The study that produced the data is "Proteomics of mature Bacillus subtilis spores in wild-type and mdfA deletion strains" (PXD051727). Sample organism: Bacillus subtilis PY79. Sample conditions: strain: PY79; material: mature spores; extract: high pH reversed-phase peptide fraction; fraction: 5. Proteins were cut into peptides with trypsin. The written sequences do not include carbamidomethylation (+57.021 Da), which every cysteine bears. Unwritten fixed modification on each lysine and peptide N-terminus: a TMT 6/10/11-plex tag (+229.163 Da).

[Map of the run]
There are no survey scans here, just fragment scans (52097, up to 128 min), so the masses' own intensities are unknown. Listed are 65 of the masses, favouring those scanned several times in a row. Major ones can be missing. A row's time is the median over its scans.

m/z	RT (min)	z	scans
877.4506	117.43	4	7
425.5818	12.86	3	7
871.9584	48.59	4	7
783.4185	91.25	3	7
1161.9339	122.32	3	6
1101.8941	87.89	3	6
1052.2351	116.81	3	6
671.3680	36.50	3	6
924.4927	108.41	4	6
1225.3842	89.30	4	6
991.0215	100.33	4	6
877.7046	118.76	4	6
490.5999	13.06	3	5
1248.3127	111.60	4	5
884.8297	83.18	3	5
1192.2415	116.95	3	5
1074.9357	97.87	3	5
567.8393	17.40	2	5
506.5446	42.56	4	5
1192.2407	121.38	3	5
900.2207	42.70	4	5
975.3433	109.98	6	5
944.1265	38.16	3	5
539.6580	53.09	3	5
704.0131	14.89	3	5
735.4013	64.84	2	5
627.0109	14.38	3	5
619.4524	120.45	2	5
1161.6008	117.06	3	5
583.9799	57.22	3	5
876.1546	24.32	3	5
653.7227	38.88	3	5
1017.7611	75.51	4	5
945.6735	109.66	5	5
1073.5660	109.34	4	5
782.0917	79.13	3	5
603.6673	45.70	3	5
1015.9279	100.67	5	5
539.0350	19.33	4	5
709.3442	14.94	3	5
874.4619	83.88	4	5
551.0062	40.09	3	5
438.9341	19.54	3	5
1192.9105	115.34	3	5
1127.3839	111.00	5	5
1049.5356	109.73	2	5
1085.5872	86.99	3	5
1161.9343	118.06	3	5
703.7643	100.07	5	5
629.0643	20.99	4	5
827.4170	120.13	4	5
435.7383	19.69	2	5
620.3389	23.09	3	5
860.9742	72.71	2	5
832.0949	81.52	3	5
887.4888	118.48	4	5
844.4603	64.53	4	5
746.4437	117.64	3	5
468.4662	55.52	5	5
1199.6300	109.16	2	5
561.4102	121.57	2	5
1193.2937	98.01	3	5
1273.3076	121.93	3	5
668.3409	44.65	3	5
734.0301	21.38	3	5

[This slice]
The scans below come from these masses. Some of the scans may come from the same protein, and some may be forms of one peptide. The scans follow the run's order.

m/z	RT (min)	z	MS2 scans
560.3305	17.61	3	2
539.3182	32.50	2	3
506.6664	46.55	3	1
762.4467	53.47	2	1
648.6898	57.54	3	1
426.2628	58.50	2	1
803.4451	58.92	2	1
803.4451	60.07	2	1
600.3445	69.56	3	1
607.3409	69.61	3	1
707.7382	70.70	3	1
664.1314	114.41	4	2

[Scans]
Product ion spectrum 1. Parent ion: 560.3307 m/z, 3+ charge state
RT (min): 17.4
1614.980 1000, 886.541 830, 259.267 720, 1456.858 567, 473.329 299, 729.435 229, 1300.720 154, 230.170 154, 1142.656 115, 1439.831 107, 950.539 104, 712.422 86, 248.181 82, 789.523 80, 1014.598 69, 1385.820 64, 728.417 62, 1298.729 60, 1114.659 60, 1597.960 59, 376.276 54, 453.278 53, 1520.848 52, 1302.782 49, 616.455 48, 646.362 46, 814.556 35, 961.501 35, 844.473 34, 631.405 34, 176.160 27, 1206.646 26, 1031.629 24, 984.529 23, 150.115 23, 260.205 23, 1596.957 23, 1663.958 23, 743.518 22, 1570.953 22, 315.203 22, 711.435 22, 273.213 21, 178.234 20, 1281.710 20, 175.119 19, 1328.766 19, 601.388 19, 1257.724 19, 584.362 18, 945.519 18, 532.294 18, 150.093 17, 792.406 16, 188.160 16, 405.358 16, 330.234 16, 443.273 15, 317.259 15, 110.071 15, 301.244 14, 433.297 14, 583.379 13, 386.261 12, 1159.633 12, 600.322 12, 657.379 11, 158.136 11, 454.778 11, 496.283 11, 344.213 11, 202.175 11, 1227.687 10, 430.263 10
Best hit: M[Oxidation]KDTPAQGK [0.80]; something unlisted [0.20]
From: a variant or close relative of D-alanyl-D-alanine carboxypeptidase DacC (dacC, P39844), if the peptide is right
Explained peaks: 886.541 b(4)-64; 230.170 cleaved tag; 950.539 b(4); 712.422 y(5)-17; 376.276 y(1); 1302.782 y(8); 945.519 y(7); 433.297 y(2)

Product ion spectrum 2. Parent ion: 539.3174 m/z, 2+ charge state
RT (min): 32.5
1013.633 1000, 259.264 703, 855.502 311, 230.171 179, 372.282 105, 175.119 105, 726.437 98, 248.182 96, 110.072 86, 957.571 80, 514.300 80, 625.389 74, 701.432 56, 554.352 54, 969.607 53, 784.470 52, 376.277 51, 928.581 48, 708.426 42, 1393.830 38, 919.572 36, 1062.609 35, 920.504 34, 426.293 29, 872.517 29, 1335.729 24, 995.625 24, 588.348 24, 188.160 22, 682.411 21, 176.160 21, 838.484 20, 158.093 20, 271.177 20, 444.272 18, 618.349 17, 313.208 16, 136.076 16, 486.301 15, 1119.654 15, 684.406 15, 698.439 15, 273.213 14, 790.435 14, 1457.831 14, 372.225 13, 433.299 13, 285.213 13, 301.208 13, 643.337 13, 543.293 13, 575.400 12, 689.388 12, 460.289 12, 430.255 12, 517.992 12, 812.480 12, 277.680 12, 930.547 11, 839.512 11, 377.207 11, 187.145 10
Best hit: M[Oxidation]IQATIR [0.90]
From: Ribosomal processing cysteine protease Prp (prp, P26942)
Explained peaks: 230.171 cleaved tag; 175.119 y(1); 726.437 b(5)-64; 625.389 b(4)-64; 701.432 y(6); 554.352 b(3)-64; 426.293 b(2)-64; 588.348 y(5); 158.093 y(1)-17; 271.177 y(2)-17; 618.349 b(3); 684.406 y(6)-17; 790.435 b(5); 372.225 y(3)-17; 689.388 b(4); 460.289 y(4); 377.207 b(1)

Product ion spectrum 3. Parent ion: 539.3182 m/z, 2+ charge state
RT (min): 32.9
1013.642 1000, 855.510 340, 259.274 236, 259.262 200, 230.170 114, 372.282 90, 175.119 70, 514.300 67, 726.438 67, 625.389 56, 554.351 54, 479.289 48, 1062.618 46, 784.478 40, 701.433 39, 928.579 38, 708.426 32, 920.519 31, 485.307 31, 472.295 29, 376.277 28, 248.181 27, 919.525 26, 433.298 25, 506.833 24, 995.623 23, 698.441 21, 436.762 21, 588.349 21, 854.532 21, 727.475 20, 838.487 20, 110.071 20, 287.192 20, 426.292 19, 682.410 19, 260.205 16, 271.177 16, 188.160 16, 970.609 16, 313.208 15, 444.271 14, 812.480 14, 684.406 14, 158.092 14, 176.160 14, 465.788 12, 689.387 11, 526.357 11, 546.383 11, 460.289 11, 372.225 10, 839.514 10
The same precursor as scan 2 and at about the same time. Recurring here: scan 2's b(4), y(1), y(4), y(5) and y(6).
Best hit: M[Oxidation]IQATIR [0.90]
From: Ribosomal processing cysteine protease Prp (prp, P26942)
Explained peaks: 230.170 cleaved tag; 175.119 y(1); 726.438 b(5)-64; 625.389 b(4)-64; 554.351 b(3)-64; 701.433 y(6); 588.349 y(5); 426.292 b(2)-64; 271.177 y(2)-17; 684.406 y(6)-17; 158.092 y(1)-17; 689.387 b(4); 460.289 y(4); 372.225 y(3)-17

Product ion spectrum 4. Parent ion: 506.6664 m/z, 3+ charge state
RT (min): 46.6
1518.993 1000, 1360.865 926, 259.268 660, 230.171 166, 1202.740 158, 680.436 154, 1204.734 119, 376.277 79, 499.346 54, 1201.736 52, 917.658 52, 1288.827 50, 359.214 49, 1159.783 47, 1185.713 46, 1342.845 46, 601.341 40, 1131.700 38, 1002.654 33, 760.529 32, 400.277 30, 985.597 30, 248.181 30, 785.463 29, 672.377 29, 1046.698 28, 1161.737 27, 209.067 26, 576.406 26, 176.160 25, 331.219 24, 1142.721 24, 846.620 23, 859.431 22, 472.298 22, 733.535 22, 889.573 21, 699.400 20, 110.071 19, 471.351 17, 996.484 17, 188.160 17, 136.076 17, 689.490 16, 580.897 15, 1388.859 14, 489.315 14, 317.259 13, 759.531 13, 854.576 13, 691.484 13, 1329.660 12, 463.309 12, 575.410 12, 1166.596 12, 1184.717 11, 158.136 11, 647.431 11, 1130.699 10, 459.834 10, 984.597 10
Best hit: ELEALKK [0.90]
From: Ribosomal RNA small subunit methyltransferase I (rsmI, P37544)
Explained peaks: 230.171 cleaved tag; 376.277 y(1); 917.658 y(4); 359.214 b(1); 1159.783 y(6); 601.341 b(3); 785.463 b(5); 672.377 b(4); 1046.698 y(5); 331.219 a(1); 1142.721 b(6); 846.620 y(3); 472.298 b(2); 733.535 y(2)

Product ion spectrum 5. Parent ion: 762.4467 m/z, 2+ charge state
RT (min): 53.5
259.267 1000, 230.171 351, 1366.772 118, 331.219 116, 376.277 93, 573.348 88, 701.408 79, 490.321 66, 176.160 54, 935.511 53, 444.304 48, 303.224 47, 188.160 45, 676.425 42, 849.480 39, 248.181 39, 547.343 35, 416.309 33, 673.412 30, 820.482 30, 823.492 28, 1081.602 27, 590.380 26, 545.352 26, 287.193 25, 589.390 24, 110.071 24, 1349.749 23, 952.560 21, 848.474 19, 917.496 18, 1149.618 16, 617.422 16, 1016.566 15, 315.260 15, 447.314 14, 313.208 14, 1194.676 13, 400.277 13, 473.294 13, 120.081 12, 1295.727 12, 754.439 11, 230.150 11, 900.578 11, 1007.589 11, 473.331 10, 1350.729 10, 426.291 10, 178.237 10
Best hit: TIEQFSVNK [0.99]
From: Putative ribosomal RNA large subunit methyltransferase YwbD (ywbD, P39587)
Explained peaks: 230.171 cleaved tag; 331.219 b(1); 376.277 y(1); 573.348 b(3); 701.408 b(4); 490.321 y(2); 935.511 b(6); 444.304 b(2); 303.224 a(1); 676.425 y(4); 416.309 a(2); 673.412 a(4); 820.482 a(5); 823.492 y(5); 545.352 a(3); 589.390 y(3); 848.474 b(5); 917.496 b(6)-18; 1016.566 b(7)-18; 473.294 y(2)-17; 120.081 imm F; 426.291 b(2)-18

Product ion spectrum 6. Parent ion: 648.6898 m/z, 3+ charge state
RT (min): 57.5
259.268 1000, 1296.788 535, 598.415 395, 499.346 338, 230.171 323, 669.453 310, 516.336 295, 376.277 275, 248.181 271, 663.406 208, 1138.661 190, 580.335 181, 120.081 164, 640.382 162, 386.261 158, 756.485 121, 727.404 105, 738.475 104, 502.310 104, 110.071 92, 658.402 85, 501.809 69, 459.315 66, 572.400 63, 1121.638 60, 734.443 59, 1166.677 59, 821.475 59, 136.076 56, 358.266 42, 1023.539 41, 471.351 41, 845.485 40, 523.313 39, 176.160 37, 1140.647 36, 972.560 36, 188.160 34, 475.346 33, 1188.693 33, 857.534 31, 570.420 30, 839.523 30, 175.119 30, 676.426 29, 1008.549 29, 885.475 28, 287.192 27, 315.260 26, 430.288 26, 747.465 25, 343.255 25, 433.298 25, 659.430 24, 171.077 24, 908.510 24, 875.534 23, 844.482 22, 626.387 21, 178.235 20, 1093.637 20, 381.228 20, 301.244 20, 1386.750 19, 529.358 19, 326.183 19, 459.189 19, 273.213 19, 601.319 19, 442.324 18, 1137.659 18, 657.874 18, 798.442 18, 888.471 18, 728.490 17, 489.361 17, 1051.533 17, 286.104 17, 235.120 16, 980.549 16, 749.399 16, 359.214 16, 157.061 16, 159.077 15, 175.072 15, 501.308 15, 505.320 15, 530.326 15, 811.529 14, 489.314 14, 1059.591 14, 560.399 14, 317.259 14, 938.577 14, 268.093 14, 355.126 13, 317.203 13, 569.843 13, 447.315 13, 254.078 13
Best hit: GVIVASTN[Deamidated]SSAFGM[Oxidation]K [0.99]
From: Putative ribosomal RNA large subunit methyltransferase YwbD (ywbD, P39587)
Explained peaks: 598.415 b(4); 499.346 b(3); 230.171 cleaved tag; 669.453 b(5); 516.336 y(3)-64; 376.277 y(1); 663.406 y(4)-64; 580.335 y(3); 120.081 imm F; 386.261 b(2); 756.485 b(6); 727.404 y(4); 738.475 b(6)-18; 459.315 y(2)-64; 734.443 y(5)-64; 821.475 y(6)-64; 358.266 a(2); 1023.539 y(8)-64; 471.351 a(3); 523.313 y(2); 972.560 b(8); 857.534 b(7); 570.420 a(4); 839.523 b(7)-18; 885.475 y(6); 287.192 b(1); 908.510 y(7)-64; 798.442 y(5); 728.490 a(6); 1059.591 b(9)

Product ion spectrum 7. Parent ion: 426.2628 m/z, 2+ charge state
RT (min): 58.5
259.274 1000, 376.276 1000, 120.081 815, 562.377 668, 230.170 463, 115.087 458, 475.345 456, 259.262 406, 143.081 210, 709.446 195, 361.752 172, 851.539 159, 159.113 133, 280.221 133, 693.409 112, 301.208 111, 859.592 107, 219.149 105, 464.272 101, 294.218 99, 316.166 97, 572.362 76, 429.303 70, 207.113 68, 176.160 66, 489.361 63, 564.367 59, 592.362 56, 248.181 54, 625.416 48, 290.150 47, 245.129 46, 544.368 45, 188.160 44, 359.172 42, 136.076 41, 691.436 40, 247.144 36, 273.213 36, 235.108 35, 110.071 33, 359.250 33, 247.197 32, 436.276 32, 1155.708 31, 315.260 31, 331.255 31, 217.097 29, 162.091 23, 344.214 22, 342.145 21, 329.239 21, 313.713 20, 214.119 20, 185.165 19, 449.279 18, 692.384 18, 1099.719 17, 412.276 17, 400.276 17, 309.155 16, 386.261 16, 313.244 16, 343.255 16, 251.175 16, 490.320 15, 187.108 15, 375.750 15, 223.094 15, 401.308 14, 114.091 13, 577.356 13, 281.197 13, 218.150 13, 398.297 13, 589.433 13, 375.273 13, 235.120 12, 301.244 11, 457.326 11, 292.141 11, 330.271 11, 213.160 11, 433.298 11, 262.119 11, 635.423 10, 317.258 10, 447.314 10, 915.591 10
Best hit: not identified

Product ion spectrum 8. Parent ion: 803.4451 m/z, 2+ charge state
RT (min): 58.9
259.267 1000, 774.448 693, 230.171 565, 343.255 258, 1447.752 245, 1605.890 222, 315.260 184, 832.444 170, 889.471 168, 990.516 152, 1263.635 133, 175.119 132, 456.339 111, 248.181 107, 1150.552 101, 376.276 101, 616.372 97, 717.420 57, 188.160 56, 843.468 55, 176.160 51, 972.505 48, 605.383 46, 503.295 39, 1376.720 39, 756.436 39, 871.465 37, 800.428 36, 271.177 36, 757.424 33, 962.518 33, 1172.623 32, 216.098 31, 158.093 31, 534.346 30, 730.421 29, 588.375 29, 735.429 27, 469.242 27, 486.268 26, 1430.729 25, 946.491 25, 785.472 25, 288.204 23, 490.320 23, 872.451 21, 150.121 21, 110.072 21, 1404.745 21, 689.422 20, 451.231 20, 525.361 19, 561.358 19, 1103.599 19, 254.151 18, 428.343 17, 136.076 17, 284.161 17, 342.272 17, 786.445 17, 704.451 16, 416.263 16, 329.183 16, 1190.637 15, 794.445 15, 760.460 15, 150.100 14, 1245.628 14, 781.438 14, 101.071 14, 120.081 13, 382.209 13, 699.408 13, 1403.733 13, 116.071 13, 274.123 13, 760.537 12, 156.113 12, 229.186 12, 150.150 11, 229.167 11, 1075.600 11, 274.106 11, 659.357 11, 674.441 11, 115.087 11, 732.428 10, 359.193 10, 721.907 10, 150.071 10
Best hit: IICTN[Deamidated]GTISQLR [0.99]
From: Uncharacterized protein YusF (yusF, O32172)
Explained peaks: 774.448 y(7); 230.171 cleaved tag; 343.255 b(1); 1605.890 precursor; 315.260 a(1); 832.444 b(5); 889.471 b(6); 990.516 b(7); 1263.635 y(11); 175.119 y(1); 456.339 b(2); 1150.552 y(10); 616.372 b(3); 717.420 b(4); 972.505 b(7)-18; 503.295 y(4); 756.436 y(7)-18; 271.177 y(2)-17; 757.424 y(7)-17; 962.518 a(7); 1172.623 b(9)-18; 216.098 SQ internal; 158.093 y(1)-17; 588.375 a(3); 486.268 y(4)-17; 288.204 y(2); 689.422 a(4); 1103.599 b(8); 428.343 a(2); 416.263 y(3); 329.183 ISQ internal; 1190.637 b(9); 794.445 precursor-18^2; 1245.628 y(11)-18; 101.071 imm Q; 699.408 b(4)-18; 274.123 IC internal; 1075.600 a(8); 274.106 TN[Deamidated]G internal; 359.193 GTIS internal

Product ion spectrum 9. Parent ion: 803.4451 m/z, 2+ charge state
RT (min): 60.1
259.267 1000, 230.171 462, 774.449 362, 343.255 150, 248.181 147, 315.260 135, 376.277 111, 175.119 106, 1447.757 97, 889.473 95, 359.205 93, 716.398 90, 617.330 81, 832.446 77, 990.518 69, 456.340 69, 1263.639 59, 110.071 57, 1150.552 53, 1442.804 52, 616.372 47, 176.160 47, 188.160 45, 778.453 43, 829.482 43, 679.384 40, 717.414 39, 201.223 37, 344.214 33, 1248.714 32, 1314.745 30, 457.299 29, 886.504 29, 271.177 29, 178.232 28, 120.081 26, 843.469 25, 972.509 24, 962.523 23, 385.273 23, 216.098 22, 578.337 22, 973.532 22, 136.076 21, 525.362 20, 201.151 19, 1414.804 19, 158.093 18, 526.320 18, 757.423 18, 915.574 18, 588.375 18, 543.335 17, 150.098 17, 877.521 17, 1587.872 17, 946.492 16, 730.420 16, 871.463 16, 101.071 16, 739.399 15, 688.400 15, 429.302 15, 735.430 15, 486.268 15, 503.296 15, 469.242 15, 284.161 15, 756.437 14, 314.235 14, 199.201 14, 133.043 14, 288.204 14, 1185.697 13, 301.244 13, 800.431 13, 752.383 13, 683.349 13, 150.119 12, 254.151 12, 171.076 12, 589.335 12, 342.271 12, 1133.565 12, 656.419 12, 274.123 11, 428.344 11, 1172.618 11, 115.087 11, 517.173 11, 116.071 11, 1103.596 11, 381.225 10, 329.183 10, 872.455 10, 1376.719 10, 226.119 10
The same precursor as scan 8. Shared peaks include that scan's b(7), b(8), y(1), y(2), y(4), y(7), y(10) and y(11).
Best hit: IICTN[Deamidated]GTISQLR [0.99]
From: Uncharacterized protein YusF (yusF, O32172)
Explained peaks: 230.171 cleaved tag; 774.449 y(7); 343.255 b(1); 315.260 a(1); 175.119 y(1); 889.473 b(6); 832.446 b(5); 990.518 b(7); 456.340 b(2); 1263.639 y(11); 1150.552 y(10); 616.372 b(3); 717.414 b(4); 271.177 y(2)-17; 972.509 b(7)-18; 962.523 a(7); 158.093 y(1)-17; 757.423 y(7)-17; 588.375 a(3); 871.463 b(6)-18; 101.071 imm Q; 486.268 y(4)-17; 503.296 y(4); 756.437 y(7)-18; 133.043 imm C(cam); 288.204 y(2); 428.344 a(2); 1172.618 b(9)-18; 1103.596 b(8); 329.183 ISQ internal

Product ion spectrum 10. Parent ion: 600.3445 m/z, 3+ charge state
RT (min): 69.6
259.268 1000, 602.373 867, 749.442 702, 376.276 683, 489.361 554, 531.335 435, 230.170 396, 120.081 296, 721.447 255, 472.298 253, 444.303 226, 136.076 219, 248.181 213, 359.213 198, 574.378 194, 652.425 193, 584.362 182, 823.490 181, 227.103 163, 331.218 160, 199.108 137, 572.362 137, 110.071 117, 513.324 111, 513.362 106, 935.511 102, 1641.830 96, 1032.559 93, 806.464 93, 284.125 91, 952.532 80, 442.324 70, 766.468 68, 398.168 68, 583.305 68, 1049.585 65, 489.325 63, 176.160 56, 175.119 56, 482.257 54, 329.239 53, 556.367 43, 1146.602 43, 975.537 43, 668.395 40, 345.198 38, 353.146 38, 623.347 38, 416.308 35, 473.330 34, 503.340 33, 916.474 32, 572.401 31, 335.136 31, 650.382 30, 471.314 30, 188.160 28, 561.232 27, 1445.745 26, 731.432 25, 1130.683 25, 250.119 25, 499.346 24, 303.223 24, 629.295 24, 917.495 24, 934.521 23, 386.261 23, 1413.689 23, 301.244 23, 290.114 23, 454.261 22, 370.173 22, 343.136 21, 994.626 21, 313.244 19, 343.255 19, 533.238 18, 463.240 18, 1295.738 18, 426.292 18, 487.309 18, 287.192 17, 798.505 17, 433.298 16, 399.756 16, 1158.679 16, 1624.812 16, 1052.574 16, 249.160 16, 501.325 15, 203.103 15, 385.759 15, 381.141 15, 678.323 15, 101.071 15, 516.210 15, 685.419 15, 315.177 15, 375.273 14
Best hit: TISAFPEGNYLK selected as M+1 [0.99]
From: Putative ribosomal RNA large subunit methyltransferase YwbD (ywbD, P39587)
Explained peaks: 602.373 b(4); 749.442 b(5); 376.276 y(1); 489.361 y(2); 531.335 b(3); 230.170 cleaved tag; 120.081 imm F; 721.447 a(5); 444.303 b(2); 136.076 imm Y; 574.378 a(4); 652.425 y(3); 584.362 b(4)-18; 823.490 y(5); 227.103 PE internal; 331.218 b(1); 199.108 PE-28 internal; 513.324 b(3)-18; 935.511 y(6)-17; 1032.559 b(8); 806.464 y(5)-17; 284.125 PEG internal; 952.532 y(6); 766.468 y(4); 398.168 PEGN internal; 1049.585 y(7); 1146.602 b(9); 975.537 b(7); 416.308 a(2); 503.340 a(3); 335.136 GNY internal; 561.232 PEGNY internal; 731.432 b(5)-18; 303.223 a(1); 934.521 y(6)-18; 426.292 b(2)-18

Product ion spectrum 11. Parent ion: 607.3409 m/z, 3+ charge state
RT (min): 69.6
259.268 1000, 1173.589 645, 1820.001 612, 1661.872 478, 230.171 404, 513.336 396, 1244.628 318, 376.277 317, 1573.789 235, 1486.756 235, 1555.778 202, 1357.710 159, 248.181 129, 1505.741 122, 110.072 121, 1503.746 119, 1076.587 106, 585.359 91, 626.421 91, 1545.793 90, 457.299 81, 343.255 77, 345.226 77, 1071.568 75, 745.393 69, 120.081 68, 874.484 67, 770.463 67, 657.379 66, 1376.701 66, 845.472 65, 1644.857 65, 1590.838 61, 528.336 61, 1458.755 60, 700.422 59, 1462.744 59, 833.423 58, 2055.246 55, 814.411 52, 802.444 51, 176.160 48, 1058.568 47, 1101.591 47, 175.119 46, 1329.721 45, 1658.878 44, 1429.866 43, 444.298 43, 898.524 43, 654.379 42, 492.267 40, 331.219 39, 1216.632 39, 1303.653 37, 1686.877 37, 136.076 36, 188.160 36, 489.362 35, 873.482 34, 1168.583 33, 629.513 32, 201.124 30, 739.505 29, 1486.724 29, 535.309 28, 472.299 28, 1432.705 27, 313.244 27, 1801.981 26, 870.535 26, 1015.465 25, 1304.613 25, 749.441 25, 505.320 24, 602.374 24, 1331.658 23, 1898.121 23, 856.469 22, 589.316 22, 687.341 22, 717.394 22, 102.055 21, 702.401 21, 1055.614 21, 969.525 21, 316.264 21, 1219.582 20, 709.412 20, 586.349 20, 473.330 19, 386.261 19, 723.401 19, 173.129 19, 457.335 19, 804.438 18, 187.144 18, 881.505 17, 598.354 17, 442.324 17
Best hit: no peptide assigned

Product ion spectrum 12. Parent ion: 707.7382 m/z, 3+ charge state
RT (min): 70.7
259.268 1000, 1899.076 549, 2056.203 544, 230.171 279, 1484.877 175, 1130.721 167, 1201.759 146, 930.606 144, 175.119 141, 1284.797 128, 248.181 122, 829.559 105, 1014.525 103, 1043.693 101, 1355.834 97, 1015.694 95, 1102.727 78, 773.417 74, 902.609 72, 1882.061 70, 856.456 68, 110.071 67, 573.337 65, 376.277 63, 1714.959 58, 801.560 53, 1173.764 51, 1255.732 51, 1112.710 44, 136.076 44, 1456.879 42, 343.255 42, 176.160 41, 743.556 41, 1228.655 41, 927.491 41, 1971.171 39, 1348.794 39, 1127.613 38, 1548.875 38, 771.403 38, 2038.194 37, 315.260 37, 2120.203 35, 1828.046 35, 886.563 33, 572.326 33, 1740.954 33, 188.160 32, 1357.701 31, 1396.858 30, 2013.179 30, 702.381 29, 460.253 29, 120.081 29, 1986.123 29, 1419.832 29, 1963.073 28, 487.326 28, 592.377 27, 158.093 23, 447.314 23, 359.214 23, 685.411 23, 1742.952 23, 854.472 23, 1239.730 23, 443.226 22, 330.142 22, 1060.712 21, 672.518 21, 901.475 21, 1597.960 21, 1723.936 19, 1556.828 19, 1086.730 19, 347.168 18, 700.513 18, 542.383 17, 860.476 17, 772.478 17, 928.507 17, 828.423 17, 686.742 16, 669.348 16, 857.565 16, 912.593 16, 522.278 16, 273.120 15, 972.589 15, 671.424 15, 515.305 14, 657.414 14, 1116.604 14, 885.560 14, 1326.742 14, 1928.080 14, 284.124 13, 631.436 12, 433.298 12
Best hit: LKETLSAM[Oxidation]AEILGDR [0.99]
From: Ribosomal RNA small subunit methyltransferase I (rsmI, P37544)
Explained peaks: 230.171 cleaved tag; 1484.877 b(10)-64; 1130.721 b(6); 1201.759 b(7); 930.606 b(4); 175.119 y(1); 1284.797 b(8)-64; 829.559 b(3); 1014.525 y(10)-64; 1043.693 b(5); 1355.834 b(9)-64; 1015.694 a(5); 1102.727 a(6); 773.417 y(7); 902.609 a(4); 856.456 y(8)-64; 573.337 y(5); 1714.959 y(14)-64; 801.560 a(3); 1173.764 a(7); 1112.710 b(6)-18; 343.255 b(1); 1228.655 y(12)-64; 927.491 y(9)-64; 1348.794 b(8); 1127.613 y(11)-64; 1548.875 b(10); 315.260 a(1); 1357.701 y(13)-64; 702.381 y(6); 460.253 y(4); 1419.832 b(9); 592.377 b(7)-18^2; 158.093 y(1)-17; 443.226 y(4)-17; 330.142 y(3)-17; 672.518 a(2); 1597.960 b(11)-64; 347.168 y(3); 700.513 b(2); 912.593 b(4)-18; 273.120 y(2)-17

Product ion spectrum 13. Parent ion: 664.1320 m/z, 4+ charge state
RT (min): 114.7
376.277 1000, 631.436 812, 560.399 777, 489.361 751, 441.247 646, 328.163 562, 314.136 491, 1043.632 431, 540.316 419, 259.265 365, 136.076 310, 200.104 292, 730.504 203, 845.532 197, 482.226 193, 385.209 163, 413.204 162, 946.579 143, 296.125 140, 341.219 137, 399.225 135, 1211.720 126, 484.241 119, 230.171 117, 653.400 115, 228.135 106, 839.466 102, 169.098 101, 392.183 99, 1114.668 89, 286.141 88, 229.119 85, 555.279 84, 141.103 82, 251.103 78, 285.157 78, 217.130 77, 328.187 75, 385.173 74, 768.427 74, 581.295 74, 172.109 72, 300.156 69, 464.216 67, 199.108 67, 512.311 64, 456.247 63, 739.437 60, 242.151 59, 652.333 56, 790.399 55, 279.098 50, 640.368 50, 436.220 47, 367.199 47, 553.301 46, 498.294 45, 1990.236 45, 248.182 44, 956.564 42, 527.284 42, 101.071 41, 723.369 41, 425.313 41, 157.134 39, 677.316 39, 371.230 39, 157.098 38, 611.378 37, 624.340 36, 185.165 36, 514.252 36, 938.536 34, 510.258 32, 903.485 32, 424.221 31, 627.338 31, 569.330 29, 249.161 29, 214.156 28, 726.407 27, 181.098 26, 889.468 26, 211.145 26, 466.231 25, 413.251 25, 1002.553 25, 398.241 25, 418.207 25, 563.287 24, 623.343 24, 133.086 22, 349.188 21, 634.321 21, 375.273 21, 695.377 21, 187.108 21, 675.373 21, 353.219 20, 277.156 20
Best hit: not identified

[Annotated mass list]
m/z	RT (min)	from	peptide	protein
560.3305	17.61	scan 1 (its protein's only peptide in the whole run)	M[Oxidation]KDTPAQGK (uncertain)	a variant or close relative of dacC, if the peptide is right (rests on one peptide)
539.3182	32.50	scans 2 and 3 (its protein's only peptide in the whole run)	M[Oxidation]IQATIR	prp (rests on one peptide)
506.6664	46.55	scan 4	ELEALKK	rsmI
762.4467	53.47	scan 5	TIEQFSVNK	ywbD
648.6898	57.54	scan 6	GVIVASTN[Deamidated]SSAFGM[Oxidation]K	ywbD
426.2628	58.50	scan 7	not assigned	-
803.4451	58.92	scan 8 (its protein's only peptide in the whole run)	IICTN[Deamidated]GTISQLR	yusF (rests on one peptide)
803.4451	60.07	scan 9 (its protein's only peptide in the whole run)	IICTN[Deamidated]GTISQLR	yusF (rests on one peptide)
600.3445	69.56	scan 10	TISAFPEGNYLK selected as M+1	ywbD
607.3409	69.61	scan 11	not assigned	-
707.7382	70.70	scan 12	LKETLSAM[Oxidation]AEILGDR	rsmI
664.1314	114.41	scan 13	not assigned	-

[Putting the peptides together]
- Scans 4 and 12: 2 peptides of Ribosomal RNA small subunit methyltransferase I (rsmI, P37544). These scans cover residues 158-164 and 178-192 of its 292 residues.
- Scans 5, 6 and 10: 3 peptides of Putative ribosomal RNA large subunit methyltransferase YwbD (ywbD, P39587). These scans cover residues 259-267, 333-347 and 378-389 of its 396 residues.